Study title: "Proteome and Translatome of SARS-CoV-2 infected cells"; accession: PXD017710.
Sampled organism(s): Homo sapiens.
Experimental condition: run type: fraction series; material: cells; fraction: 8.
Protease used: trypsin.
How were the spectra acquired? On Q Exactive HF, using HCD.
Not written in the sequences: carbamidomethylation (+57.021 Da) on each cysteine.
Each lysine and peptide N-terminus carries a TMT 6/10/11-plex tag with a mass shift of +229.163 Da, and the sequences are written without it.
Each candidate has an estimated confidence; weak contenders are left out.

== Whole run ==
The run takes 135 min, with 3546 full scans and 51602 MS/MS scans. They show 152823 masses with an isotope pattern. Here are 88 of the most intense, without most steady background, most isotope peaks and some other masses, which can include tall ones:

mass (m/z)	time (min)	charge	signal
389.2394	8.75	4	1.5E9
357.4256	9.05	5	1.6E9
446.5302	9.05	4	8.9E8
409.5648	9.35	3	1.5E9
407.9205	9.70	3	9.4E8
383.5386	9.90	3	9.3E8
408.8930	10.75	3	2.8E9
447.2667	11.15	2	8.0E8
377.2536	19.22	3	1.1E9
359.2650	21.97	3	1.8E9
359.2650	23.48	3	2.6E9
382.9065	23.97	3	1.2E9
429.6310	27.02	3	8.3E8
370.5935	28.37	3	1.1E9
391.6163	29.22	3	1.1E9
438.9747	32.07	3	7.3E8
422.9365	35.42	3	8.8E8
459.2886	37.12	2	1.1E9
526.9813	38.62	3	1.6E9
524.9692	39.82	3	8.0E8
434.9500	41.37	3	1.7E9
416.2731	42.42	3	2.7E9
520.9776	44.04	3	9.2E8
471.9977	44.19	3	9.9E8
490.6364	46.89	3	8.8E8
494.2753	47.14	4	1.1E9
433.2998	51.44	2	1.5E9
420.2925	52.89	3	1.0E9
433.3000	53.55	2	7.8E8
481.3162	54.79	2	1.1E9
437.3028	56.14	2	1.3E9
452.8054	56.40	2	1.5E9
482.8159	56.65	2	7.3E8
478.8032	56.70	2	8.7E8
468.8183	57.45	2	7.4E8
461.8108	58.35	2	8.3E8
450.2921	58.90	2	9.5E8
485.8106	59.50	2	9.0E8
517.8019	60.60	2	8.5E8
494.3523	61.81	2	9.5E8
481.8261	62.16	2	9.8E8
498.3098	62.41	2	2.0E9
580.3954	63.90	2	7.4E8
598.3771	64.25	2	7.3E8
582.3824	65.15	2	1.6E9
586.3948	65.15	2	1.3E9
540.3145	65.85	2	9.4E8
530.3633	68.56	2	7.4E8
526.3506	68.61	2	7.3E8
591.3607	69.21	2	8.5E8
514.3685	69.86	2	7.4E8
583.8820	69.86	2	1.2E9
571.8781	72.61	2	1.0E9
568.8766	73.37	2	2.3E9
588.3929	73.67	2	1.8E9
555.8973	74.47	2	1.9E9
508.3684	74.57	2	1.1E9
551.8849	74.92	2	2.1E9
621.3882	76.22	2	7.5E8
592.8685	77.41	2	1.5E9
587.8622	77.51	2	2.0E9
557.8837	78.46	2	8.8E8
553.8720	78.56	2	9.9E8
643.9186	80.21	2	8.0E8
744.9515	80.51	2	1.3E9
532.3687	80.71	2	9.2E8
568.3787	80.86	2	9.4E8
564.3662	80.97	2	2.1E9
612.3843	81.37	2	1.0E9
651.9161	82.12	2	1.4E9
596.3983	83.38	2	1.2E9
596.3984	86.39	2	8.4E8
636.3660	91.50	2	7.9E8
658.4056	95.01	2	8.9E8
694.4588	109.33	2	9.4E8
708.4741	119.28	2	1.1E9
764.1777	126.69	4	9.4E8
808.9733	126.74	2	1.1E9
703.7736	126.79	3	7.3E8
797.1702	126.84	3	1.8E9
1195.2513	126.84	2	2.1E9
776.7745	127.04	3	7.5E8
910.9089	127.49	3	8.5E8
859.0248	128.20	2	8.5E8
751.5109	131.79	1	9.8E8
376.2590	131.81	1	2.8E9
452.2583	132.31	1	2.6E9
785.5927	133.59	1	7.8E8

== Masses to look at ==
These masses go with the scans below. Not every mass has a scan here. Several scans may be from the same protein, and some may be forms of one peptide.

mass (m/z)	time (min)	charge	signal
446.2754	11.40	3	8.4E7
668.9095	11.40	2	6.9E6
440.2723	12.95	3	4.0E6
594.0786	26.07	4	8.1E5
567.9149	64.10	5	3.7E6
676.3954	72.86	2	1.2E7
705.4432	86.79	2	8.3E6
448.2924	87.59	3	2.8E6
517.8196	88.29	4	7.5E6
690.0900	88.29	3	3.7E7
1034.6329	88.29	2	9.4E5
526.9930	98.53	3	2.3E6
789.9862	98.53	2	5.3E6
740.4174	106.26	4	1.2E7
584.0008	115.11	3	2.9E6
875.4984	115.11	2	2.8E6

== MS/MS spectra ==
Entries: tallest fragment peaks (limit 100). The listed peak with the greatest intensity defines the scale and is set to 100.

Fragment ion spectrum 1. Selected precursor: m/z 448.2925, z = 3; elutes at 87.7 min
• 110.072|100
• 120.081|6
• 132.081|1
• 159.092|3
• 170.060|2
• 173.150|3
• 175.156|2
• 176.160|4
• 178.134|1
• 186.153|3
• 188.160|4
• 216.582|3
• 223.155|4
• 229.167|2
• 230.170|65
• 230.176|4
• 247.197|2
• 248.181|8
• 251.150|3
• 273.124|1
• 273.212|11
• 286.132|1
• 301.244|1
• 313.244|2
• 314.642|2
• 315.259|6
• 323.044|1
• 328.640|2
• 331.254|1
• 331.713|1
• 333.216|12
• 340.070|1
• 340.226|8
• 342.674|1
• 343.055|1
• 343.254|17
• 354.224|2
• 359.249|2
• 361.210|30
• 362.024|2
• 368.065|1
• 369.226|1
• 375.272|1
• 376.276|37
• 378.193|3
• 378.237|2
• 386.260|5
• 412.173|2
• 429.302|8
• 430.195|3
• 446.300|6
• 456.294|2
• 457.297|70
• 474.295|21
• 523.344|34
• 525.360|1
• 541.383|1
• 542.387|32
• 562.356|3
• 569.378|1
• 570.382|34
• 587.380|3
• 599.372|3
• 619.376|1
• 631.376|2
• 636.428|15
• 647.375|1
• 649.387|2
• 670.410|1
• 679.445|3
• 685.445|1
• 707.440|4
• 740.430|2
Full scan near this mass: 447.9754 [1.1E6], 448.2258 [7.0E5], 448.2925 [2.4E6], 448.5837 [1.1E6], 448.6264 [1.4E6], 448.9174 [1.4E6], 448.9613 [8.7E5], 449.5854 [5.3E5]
Best hit: LNLHLFK (99%)
Peak annotations:
m/z 110.072: imm(H)
m/z 457.297: b2
m/z 230.170: cleaved tag
m/z 376.276: y1
m/z 570.382: b3
m/z 523.344: y2
m/z 542.387: a3
m/z 343.254: b1
m/z 636.428: y3
m/z 429.302: a2
m/z 120.081: imm(F)
m/z 315.259: a1
m/z 223.155: LH-CO internal
m/z 707.440: b4
m/z 679.445: a4
m/z 251.150: LH internal
m/z 354.224: b4(2+)
m/z 359.249: y1-NH3

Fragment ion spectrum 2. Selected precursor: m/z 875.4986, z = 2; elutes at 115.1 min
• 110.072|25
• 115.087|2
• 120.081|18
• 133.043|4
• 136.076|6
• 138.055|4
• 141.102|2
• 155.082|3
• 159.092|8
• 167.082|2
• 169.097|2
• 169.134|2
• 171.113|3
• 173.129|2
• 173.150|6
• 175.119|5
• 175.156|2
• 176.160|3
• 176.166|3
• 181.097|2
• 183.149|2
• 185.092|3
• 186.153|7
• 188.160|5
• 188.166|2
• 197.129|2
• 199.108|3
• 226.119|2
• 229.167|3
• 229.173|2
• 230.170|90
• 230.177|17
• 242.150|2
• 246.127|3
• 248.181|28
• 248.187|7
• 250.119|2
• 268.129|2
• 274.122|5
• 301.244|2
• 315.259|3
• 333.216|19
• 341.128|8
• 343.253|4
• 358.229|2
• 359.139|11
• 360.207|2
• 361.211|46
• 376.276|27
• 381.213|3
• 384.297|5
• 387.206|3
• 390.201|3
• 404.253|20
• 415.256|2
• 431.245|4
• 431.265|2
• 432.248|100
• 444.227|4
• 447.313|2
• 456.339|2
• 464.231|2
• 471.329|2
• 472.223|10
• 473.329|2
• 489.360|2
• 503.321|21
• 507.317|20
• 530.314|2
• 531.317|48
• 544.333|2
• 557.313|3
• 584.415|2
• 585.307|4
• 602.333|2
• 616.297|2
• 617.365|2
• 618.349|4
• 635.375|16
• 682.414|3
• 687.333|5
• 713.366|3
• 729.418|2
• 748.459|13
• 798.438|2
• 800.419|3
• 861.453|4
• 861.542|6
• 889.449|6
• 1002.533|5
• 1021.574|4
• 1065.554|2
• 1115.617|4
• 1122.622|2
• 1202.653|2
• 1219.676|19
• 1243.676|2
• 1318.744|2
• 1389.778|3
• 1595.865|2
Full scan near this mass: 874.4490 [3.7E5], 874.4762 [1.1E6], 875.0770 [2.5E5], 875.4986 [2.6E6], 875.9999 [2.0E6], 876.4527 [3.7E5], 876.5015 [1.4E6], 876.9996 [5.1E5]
Best hit: MAVPTCLLQMK (99%)
Peak annotations:
m/z 432.248: b2
m/z 230.170: cleaved tag
m/z 531.317: b3
m/z 361.211: b1
m/z 376.276: y1
m/z 503.321: a3
m/z 507.317: y2
m/z 404.253: a2
m/z 1219.676: y8
m/z 333.216: a1
m/z 635.375: y3
m/z 748.459: y4
m/z 359.139: PTC internal
m/z 472.223: PTCL internal
m/z 341.128: PTC-H2O internal
m/z 889.449: b6
m/z 861.542: y5
m/z 1002.533: b7
m/z 274.122: CL internal
m/z 618.349: y3-NH3
m/z 585.307: PTCLL internal
m/z 1021.574: y6
m/z 133.043: imm(C(cam))
m/z 1115.617: b8
m/z 861.453: a6
m/z 171.113: AV internal
m/z 713.366: PTCLLQ internal
m/z 199.108: PT internal
m/z 246.127: CL-CO internal
m/z 387.206: CLL internal
m/z 1389.778: y10
m/z 1122.622: y7
m/z 729.418: b5
m/z 1318.744: y9
m/z 242.150: LQ internal
m/z 1243.676: b9
m/z 197.129: VP internal
m/z 181.097: PT-H2O internal
m/z 1202.653: y8-NH3
m/z 169.134: VP-CO internal
m/z 617.365: y3-H2O

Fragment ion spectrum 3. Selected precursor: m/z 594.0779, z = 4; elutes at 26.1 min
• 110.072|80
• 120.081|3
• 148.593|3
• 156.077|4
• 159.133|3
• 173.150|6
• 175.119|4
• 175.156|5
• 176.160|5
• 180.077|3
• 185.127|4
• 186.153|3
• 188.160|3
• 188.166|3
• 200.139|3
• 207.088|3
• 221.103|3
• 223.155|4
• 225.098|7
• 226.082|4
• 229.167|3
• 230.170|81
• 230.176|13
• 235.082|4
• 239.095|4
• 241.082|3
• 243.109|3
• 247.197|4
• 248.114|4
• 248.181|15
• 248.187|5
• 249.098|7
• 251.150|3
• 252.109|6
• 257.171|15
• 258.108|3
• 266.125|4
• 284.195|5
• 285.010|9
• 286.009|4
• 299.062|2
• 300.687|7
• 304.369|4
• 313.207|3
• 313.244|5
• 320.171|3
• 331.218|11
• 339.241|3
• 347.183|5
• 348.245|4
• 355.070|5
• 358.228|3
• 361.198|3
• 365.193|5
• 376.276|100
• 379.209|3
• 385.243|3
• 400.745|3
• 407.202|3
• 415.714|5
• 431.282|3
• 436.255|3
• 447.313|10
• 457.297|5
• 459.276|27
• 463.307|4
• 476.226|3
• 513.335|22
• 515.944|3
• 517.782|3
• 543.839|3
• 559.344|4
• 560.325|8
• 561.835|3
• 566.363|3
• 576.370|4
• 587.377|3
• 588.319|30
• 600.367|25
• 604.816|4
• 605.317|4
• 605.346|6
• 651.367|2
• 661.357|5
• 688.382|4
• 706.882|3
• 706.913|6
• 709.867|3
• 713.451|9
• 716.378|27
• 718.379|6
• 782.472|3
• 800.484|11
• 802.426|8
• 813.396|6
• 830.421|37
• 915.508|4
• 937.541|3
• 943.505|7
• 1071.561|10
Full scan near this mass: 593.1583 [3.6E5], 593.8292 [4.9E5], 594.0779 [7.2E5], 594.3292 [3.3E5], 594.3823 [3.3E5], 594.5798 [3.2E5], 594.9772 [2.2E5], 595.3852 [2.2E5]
Best hit: TQEQNIQHLNHSLSHK at M+1 (99%)
Peak annotations:
m/z 376.276: y1
m/z 230.170: cleaved tag
m/z 110.072: imm(H)
m/z 830.421: b5
m/z 588.319: b3
m/z 459.276: b2
m/z 716.378: b4
m/z 600.367: y3
m/z 513.335: y2
m/z 257.171: y2(2+)
m/z 800.484: y5
m/z 331.218: b1
m/z 1071.561: b7
m/z 713.451: y4
m/z 560.325: a3
m/z 802.426: a5
m/z 225.098: HS internal
m/z 300.687: y3(2+)
m/z 943.505: b6
m/z 813.396: b5-NH3
m/z 718.379: b10(2+)
m/z 252.109: NH internal
m/z 365.193: HLN internal
m/z 661.357: b9(2+)
m/z 605.317: b8(2+)+i
m/z 266.125: QH internal
m/z 223.155: HL-CO internal
m/z 688.382: a4
m/z 915.508: a6
m/z 604.816: b8(2+)
m/z 379.209: IQH internal
m/z 251.150: HL internal
m/z 937.541: y6
m/z 243.109: QN internal
m/z 400.745: y5(2+)
m/z 517.782: y7-NH3(2+)
m/z 431.282: a2
m/z 207.088: HS-H2O internal
m/z 706.882: y10-NH3(2+)
m/z 709.867: b10-NH3(2+)
m/z 782.472: y5-H2O
m/z 258.108: QE internal
m/z 651.367: y9(2+)

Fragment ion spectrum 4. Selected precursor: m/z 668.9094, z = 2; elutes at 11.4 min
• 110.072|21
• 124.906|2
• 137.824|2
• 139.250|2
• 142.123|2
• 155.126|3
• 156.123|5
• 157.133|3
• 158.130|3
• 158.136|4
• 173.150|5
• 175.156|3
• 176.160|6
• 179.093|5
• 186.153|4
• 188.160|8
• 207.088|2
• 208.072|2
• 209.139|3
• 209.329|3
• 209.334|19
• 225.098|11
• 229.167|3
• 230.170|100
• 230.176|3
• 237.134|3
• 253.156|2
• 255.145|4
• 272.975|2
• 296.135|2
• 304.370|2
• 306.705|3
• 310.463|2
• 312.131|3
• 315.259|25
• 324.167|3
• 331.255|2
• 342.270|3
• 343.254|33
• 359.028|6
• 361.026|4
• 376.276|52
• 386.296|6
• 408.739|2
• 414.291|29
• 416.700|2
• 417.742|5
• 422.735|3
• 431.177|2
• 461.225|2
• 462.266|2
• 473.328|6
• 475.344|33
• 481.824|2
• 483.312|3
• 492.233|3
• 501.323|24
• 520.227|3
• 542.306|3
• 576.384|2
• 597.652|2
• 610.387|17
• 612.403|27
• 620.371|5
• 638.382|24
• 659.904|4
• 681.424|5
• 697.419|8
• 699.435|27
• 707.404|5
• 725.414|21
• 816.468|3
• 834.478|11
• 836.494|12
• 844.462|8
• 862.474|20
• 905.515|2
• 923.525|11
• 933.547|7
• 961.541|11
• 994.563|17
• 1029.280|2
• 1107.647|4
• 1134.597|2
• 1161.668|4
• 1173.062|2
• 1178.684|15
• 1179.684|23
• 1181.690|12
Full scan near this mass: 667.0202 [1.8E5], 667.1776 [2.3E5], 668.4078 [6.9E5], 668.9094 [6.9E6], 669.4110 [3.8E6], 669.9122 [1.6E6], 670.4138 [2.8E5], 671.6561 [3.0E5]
Best hit: IASHSHVK (99%)
Peak annotations:
m/z 230.170: cleaved tag
m/z 376.276: y1
m/z 343.254: b1
m/z 475.344: y2
m/z 414.291: b2
m/z 612.403: y3
m/z 699.435: y4
m/z 315.259: a1
m/z 638.382: b4
m/z 501.323: b3
m/z 110.072: imm(H)
m/z 725.414: b5
m/z 862.474: b6
m/z 994.563: y7
m/z 610.387: a4
m/z 836.494: y5
m/z 834.478: a6
m/z 225.098: SH internal
m/z 961.541: b7
m/z 923.525: y6
m/z 844.462: b6-H2O
m/z 697.419: a5
m/z 933.547: a7
m/z 473.328: a3
m/z 386.296: a2
m/z 707.404: b5-H2O
m/z 681.424: y4-H2O
m/z 620.371: b4-H2O
m/z 659.904: precursor-H2O(2+)
m/z 237.134: HV internal
m/z 422.735: b6-H2O(2+)
m/z 483.312: b3-H2O
m/z 312.131: SHS internal
m/z 209.139: HV-CO internal
m/z 324.167: SHV internal
m/z 462.266: y6(2+)
m/z 207.088: SH-H2O internal
m/z 296.135: ASH internal
m/z 905.515: y6-H2O
m/z 461.225: HSHV internal

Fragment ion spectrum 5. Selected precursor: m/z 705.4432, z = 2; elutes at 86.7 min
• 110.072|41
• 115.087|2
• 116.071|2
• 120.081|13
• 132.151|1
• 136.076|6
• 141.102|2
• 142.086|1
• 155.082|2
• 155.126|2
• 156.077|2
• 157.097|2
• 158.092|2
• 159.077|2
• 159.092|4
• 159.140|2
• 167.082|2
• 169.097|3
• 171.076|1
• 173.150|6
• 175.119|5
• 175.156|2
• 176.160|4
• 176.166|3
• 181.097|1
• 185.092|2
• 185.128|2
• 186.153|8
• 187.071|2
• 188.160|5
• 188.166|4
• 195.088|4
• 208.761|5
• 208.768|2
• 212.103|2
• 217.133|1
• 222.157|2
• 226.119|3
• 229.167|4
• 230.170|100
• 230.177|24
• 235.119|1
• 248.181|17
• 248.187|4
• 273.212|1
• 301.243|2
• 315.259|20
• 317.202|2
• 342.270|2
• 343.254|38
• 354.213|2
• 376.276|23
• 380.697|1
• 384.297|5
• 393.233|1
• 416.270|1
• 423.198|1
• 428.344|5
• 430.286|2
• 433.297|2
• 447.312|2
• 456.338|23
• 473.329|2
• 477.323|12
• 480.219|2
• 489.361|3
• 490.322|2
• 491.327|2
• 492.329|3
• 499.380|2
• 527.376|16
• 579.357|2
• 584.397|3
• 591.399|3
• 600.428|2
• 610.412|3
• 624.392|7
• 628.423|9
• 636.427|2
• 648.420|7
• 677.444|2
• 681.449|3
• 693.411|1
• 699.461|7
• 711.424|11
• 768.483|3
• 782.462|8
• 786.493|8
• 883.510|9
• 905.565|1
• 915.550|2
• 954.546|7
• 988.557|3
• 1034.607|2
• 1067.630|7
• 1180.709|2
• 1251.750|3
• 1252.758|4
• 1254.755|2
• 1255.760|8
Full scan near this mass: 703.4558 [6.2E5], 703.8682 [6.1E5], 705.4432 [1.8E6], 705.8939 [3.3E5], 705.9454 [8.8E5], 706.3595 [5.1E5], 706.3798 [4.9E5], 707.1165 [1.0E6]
Best hit: LLATASFTK (99%)
Peak annotations:
m/z 230.170: cleaved tag
m/z 343.254: b1
m/z 376.276: y1
m/z 456.338: b2
m/z 315.259: a1
m/z 527.376: b3
m/z 120.081: imm(F)
m/z 477.323: y2
m/z 711.424: y4
m/z 628.423: b4
m/z 883.510: y6
m/z 786.493: b6
m/z 782.462: y5
m/z 954.546: y7
m/z 1067.630: y8
m/z 624.392: y3
m/z 699.461: b5
m/z 428.344: a2
m/z 768.483: b6-H2O
m/z 610.412: b4-H2O
m/z 681.449: b5-H2O
m/z 600.428: a4
m/z 915.550: b7-H2O
m/z 1034.607: b8
m/z 499.380: a3
m/z 693.411: y4-H2O

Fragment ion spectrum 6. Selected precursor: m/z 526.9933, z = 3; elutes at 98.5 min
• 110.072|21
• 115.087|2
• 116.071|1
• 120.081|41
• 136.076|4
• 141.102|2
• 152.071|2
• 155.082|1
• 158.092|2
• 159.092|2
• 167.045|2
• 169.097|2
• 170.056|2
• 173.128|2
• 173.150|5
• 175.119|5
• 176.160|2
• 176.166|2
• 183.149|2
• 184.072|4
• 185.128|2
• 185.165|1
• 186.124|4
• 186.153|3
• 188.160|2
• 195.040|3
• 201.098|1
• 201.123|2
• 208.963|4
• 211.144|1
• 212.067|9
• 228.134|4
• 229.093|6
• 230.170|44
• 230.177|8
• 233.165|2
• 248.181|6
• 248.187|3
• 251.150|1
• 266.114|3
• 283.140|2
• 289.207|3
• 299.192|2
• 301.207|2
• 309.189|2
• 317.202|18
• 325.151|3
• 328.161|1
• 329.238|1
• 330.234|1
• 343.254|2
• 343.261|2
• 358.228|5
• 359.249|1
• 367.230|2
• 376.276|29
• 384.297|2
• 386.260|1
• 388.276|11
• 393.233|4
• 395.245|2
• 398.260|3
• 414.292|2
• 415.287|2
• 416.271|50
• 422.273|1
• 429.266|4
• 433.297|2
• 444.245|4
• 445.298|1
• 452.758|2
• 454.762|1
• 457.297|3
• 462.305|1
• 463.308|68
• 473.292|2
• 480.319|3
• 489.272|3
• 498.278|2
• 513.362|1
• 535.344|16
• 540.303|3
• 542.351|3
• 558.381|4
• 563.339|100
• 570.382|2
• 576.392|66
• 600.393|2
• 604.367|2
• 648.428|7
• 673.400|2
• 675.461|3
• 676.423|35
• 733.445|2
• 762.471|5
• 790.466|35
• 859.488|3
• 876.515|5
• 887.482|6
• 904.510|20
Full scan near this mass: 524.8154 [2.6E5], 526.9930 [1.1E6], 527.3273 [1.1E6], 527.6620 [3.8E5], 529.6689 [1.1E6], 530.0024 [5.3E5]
Best hit: SVFINNVLSK (99%)
Peak annotations:
m/z 563.339: b3
m/z 463.308: y2
m/z 576.392: y3
m/z 416.271: b2
m/z 230.170: cleaved tag
m/z 120.081: imm(F)
m/z 790.466: b5
m/z 676.423: b4
m/z 376.276: y1
m/z 904.510: b6
m/z 317.202: b1
m/z 535.344: a3
m/z 388.276: a2
m/z 648.428: a4
m/z 887.482: b6-NH3
m/z 229.093: NN internal
m/z 876.515: a6
m/z 762.471: a5
m/z 228.134: IN internal
m/z 558.381: y3-H2O
m/z 398.260: b2-H2O
m/z 289.207: a1
m/z 675.461: y4
m/z 173.128: LS-CO internal
m/z 201.123: LS internal
m/z 359.249: y1-NH3
m/z 328.161: NNV internal
m/z 201.098: NN-CO internal
m/z 445.298: y2-H2O

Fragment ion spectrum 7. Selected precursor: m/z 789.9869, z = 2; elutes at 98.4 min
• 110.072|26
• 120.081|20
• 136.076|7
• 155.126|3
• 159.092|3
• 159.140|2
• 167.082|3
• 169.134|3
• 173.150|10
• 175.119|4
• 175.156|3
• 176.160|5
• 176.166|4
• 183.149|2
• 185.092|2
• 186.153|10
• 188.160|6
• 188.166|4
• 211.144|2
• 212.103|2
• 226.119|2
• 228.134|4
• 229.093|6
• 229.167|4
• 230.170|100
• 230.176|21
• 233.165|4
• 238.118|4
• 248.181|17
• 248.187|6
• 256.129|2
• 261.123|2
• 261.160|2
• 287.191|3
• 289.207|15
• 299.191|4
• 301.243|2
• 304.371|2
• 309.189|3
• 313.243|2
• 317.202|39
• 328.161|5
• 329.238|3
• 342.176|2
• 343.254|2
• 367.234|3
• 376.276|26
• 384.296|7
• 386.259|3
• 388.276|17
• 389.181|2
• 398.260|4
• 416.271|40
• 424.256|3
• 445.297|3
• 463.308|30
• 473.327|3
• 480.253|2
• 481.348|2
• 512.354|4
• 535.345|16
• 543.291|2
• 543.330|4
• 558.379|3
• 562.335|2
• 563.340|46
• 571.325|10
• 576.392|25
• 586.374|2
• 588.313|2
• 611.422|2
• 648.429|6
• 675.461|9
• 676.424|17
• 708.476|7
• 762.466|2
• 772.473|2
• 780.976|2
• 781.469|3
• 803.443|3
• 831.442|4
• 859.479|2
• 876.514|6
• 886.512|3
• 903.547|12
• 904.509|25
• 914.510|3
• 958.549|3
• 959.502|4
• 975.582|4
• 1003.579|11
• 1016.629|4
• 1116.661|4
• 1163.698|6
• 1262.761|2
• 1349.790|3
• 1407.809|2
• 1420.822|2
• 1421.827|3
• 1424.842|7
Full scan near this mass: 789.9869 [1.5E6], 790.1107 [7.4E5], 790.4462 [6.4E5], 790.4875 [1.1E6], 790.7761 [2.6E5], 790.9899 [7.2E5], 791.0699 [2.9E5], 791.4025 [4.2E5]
Same neutral mass as scan 6, in a different charge state and at about the same time. The peaks in common include scan 6's b2, b3, b4, b6, y1, y2, y3 and y4.
Best hit: SVFINNVLSK (99%)
Peak annotations:
m/z 230.170: cleaved tag
m/z 563.340: b3
m/z 416.271: b2
m/z 317.202: b1
m/z 463.308: y2
m/z 376.276: y1
m/z 576.392: y3
m/z 904.509: b6
m/z 120.081: imm(F)
m/z 676.424: b4
m/z 388.276: a2
m/z 535.345: a3
m/z 289.207: a1
m/z 903.547: y6
m/z 1003.579: b7
m/z 675.461: y4
m/z 1163.698: y8
m/z 648.429: a4
m/z 229.093: NN internal
m/z 876.514: a6
m/z 328.161: NNV internal
m/z 1016.629: y7
m/z 228.134: IN internal
m/z 233.165: FI-CO internal
m/z 1116.661: b8
m/z 398.260: b2-H2O
m/z 975.582: a7
m/z 781.469: precursor-NH3(2+)
m/z 558.379: y3-H2O
m/z 445.297: y2-H2O
m/z 1262.761: y9
m/z 261.160: FI internal
m/z 342.176: INN internal
m/z 780.976: precursor-H2O(2+)
m/z 772.473: y5-NH3

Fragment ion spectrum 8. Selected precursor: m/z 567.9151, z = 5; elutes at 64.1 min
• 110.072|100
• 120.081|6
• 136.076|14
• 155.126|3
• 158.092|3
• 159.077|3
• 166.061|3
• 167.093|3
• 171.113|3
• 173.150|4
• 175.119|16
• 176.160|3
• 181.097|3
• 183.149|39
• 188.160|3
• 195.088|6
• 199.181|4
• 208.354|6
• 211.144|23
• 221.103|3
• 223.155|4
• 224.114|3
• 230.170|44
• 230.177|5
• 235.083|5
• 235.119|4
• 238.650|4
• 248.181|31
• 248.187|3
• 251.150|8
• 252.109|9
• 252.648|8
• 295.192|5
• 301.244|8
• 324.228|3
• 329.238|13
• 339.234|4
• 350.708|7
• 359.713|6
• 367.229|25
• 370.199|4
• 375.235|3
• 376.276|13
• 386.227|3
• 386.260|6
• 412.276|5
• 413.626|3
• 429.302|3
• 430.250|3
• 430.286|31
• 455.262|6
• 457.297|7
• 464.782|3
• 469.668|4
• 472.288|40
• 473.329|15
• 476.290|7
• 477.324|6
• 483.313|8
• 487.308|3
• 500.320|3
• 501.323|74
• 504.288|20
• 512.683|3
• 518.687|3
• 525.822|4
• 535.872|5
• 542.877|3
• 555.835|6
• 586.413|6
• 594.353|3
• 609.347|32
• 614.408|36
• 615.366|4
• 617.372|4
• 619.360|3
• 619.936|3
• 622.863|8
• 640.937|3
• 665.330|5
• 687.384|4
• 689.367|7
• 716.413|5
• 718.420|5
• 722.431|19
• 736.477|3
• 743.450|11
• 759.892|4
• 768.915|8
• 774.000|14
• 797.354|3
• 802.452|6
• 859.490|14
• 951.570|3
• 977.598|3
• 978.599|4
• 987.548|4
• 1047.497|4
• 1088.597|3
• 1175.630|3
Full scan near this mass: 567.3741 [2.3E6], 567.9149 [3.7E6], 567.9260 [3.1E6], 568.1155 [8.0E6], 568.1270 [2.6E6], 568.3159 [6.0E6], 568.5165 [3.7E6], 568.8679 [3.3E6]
Best hit: VTAIEPIINHGGASASTQHLHPSLR (99%)
Peak annotations:
m/z 110.072: imm(H)
m/z 501.323: b3
m/z 230.170: cleaved tag
m/z 472.288: y4
m/z 183.149: PI-CO internal
m/z 614.408: b4
m/z 609.347: y5
m/z 430.286: b2
m/z 211.144: PI internal
m/z 722.431: y6
m/z 175.119: y1
m/z 473.329: a3
m/z 859.490: y7
m/z 329.238: b1
m/z 743.450: b5
m/z 252.109: NH internal
m/z 251.150: HL internal
m/z 301.244: a1
m/z 483.313: b3-H2O
m/z 195.088: HG internal
m/z 455.262: y4-NH3
m/z 586.413: a4
m/z 412.276: b2-H2O
m/z 716.413: b12(2+)
m/z 235.119: HP internal
m/z 223.155: HL-CO internal
m/z 759.892: y15(2+)
m/z 987.548: y8
m/z 324.228: PII internal
m/z 158.092: y1-NH3
m/z 430.250: y7(2+)
m/z 159.077: AS internal
m/z 375.235: y3
m/z 1175.630: y10
m/z 167.093: HG-CO internal
m/z 224.114: NH-CO internal
m/z 1088.597: y9

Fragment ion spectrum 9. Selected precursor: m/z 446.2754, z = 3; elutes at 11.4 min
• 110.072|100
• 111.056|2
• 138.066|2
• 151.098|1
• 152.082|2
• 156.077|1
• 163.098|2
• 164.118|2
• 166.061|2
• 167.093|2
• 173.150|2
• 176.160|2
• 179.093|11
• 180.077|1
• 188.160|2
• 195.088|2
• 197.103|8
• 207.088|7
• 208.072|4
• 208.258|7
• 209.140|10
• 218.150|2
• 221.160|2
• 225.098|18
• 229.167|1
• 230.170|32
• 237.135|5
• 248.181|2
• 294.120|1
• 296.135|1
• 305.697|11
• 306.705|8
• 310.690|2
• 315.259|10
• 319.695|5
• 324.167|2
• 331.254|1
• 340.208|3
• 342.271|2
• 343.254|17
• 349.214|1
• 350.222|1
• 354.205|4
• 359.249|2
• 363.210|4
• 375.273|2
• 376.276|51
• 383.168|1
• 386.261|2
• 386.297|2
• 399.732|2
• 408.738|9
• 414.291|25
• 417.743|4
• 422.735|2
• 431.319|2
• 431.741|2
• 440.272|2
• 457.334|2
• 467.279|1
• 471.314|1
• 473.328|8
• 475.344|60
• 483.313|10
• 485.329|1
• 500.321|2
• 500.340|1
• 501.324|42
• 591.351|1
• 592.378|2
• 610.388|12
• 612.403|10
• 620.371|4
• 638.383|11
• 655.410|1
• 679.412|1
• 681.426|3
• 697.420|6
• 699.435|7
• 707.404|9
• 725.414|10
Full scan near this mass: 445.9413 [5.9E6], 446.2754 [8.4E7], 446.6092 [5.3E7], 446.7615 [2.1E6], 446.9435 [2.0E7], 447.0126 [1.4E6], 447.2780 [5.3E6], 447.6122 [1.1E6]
The same neutral mass as scan 4, at another charge and at about the same time. Shared peaks include scan 4's b2, b3, b4, b5, y1, y2, y3 and y4.
Best hit: IASHSHVK (99%)
Peak annotations:
m/z 110.072: imm(H)
m/z 475.344: y2
m/z 376.276: y1
m/z 501.324: b3
m/z 230.170: cleaved tag
m/z 414.291: b2
m/z 225.098: SH internal
m/z 343.254: b1
m/z 610.388: a4
m/z 638.383: b4
m/z 725.414: b5
m/z 612.403: y3
m/z 209.140: HV-CO internal
m/z 483.313: b3-H2O
m/z 315.259: a1
m/z 707.404: b5-H2O
m/z 197.103: SH-CO internal
m/z 473.328: a3
m/z 306.705: y3(2+)
m/z 699.435: y4
m/z 207.088: SH-H2O internal
m/z 697.420: a5
m/z 237.135: HV internal
m/z 319.695: b4(2+)
m/z 620.371: b4-H2O
m/z 363.210: b5(2+)
m/z 354.205: b5-H2O(2+)
m/z 681.426: y4-H2O
m/z 324.167: SHV internal
m/z 310.690: b4-H2O(2+)
m/z 431.741: b6(2+)
m/z 422.735: b6-H2O(2+)
m/z 386.297: a2
m/z 440.272: precursor-H2O(3+)
m/z 457.334: y2-H2O
m/z 359.249: y1-NH3
m/z 383.168: ASHS internal
m/z 296.135: ASH internal
m/z 350.222: y4(2+)

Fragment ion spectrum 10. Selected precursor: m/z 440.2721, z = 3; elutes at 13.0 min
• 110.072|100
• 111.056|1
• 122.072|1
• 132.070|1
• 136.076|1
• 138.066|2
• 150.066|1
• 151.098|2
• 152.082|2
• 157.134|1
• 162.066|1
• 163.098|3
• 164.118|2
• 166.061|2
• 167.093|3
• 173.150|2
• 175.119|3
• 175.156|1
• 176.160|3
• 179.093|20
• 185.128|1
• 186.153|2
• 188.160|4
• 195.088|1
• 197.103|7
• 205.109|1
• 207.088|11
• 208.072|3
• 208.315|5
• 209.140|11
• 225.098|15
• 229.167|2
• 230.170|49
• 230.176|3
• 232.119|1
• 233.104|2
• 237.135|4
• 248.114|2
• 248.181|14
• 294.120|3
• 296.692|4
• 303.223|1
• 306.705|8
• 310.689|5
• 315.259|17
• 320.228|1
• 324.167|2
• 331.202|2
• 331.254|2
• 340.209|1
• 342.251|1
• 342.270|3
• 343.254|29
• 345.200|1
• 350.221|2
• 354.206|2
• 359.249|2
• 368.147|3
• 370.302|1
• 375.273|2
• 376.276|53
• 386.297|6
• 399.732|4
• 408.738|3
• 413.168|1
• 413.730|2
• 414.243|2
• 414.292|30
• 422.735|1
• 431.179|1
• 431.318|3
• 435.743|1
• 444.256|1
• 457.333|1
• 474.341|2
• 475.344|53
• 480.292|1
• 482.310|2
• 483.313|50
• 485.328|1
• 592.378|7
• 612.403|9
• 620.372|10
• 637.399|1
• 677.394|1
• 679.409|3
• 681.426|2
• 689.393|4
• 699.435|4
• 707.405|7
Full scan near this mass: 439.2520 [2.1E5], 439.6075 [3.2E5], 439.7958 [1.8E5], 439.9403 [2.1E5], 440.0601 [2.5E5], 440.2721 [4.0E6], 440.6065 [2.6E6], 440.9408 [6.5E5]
Relative to scan 4, the neutral mass is about 18.01 Da lighter. Shared peaks include scan 4's b1, b2, y1, y2, y3 and y4. Moved by the same mass: that scan's b3 to 483.313, b4 to 620.372, b5 to 707.405.
Best hit: IAS(-18.01)HSHVK (90%)
Peak annotations:
m/z 110.072: imm(H)
m/z 475.344: y2
m/z 376.276: y1
m/z 483.313: b3
m/z 230.170: cleaved tag
m/z 414.292: b2
m/z 343.254: b1
m/z 179.093: S(-18.01)H-CO internal
m/z 315.259: a1
m/z 225.098: HS internal
m/z 209.140: HV-CO internal
m/z 207.088: S(-18.01)H internal
m/z 620.372: b4
m/z 612.403: y3
m/z 306.705: y3(2+)
m/z 197.103: HS-CO internal
m/z 707.405: b5
m/z 592.378: a4
m/z 386.297: a2
m/z 310.689: b4(2+)
m/z 237.135: HV internal
m/z 699.435: y4
m/z 689.393: b5-H2O
m/z 679.409: a5
m/z 294.120: S(-18.01)HS internal
m/z 354.206: b5(2+)
m/z 359.249: y1-NH3
m/z 350.221: y4(2+)
m/z 681.426: y4-H2O
m/z 324.167: SHV internal
m/z 413.730: b6-H2O(2+)
m/z 345.200: b5-H2O(2+)
m/z 422.735: b6(2+)
m/z 431.179: S(-18.01)HSH internal
m/z 457.333: y2-H2O
m/z 444.256: y6-H2O(2+)

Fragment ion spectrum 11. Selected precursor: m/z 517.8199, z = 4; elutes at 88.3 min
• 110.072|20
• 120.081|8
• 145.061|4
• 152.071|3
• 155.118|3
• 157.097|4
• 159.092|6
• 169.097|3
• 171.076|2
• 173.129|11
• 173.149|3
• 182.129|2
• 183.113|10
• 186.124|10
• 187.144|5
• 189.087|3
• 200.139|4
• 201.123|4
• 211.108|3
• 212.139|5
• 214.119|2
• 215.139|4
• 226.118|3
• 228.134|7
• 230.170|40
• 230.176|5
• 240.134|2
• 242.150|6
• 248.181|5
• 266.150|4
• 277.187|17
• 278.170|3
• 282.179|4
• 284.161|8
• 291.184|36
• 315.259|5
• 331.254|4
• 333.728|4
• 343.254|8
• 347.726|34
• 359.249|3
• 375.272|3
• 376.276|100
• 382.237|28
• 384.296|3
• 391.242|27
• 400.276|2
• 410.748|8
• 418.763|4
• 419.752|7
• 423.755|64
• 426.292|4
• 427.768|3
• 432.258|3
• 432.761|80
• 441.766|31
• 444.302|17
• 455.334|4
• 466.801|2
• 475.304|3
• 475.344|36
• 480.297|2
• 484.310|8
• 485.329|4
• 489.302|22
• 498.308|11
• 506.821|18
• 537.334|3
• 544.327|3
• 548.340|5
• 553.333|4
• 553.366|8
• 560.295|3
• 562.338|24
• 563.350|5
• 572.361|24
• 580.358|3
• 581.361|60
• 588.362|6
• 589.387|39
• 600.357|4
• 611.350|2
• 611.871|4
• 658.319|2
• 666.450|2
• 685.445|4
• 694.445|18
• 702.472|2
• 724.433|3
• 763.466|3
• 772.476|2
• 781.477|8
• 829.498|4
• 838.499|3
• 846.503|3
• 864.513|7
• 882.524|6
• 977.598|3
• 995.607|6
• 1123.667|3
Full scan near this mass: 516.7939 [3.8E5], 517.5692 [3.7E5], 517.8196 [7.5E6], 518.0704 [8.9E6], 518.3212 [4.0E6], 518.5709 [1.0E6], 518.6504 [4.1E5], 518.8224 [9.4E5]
Best hit: ITHLSTLQVGSLNVK (99%)
Peak annotations:
m/z 376.276: y1
m/z 432.761: b6-H2O(2+)
m/z 581.361: b3
m/z 230.170: cleaved tag
m/z 589.387: y3
m/z 291.184: b3(2+)
m/z 475.344: y2
m/z 347.726: b4(2+)
m/z 441.766: b6(2+)
m/z 382.237: b5-H2O(2+)
m/z 391.242: b5(2+)
m/z 572.361: y3-NH3
m/z 562.338: b8(2+)
m/z 489.302: b7-H2O(2+)
m/z 110.072: imm(H)
m/z 694.445: b4
m/z 444.302: b2
m/z 498.308: b7(2+)
m/z 173.129: LS-CO internal
m/z 183.113: LS-H2O internal
m/z 186.124: NV-CO internal
m/z 553.366: a3
m/z 343.254: b1
m/z 781.477: b5
m/z 864.513: b6-H2O
m/z 228.134: QV internal
m/z 242.150: LQ internal
m/z 995.607: b7
m/z 882.524: b6
m/z 315.259: a1
m/z 563.350: b3-H2O
m/z 187.144: TL-CO internal
m/z 282.179: b3-H2O(2+)
m/z 145.061: GS internal
m/z 685.445: y4-NH3
m/z 426.292: b2-H2O
m/z 215.139: TL internal
m/z 553.333: b8-H2O(2+)
m/z 611.871: b9(2+)
m/z 157.097: VG internal
m/z 201.123: LS internal
m/z 829.498: y6-NH3
m/z 200.139: QV-CO internal
m/z 537.334: y8(2+)
m/z 432.258: y14(4+)
m/z 763.466: b5-H2O
m/z 359.249: y1-NH3
m/z 977.598: b7-H2O
m/z 1123.667: b8
m/z 189.087: ST internal
m/z 666.450: a4
m/z 702.472: y4
m/z 171.076: ST-H2O internal
m/z 214.119: NV internal
m/z 772.476: y5-NH3

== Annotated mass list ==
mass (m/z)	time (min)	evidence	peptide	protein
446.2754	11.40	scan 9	IASHSHVK	RUVBL1
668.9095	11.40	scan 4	IASHSHVK	RUVBL1
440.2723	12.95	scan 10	IAS(-18.01)HSHVK	RUVBL1
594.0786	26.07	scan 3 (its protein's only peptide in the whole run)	TQEQNIQHLNHSLSHK at M+1	PDE4DIP (or a close relative) (rests on one peptide)
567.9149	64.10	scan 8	VTAIEPIINHGGASASTQHLHPSLR	AHCTF1
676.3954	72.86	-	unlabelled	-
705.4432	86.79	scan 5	LLATASFTK	AHCTF1
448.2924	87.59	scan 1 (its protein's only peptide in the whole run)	LNLHLFK	TEX2 (rests on one peptide)
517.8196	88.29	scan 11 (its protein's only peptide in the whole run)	ITHLSTLQVGSLNVK	HAGH (rests on one peptide)
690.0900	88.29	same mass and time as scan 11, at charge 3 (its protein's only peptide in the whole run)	ITHLSTLQVGSLNVK	HAGH (rests on one peptide)
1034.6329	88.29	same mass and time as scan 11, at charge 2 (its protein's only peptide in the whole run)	ITHLSTLQVGSLNVK	HAGH (rests on one peptide)
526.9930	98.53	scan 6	SVFINNVLSK	AHCTF1
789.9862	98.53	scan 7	SVFINNVLSK	AHCTF1
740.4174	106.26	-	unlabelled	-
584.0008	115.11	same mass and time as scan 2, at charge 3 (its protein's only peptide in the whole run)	MAVPTCLLQMK	COMMD9 (rests on one peptide)
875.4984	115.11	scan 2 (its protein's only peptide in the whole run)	MAVPTCLLQMK	COMMD9 (rests on one peptide)

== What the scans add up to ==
- Scans 5, 6, 7 and 8: 3 peptides of Protein ELYS (AHCTF1, Q8WYP5). These scans cover residues 126-150, 1052-1061 and 2084-2092 of its 2266 residues.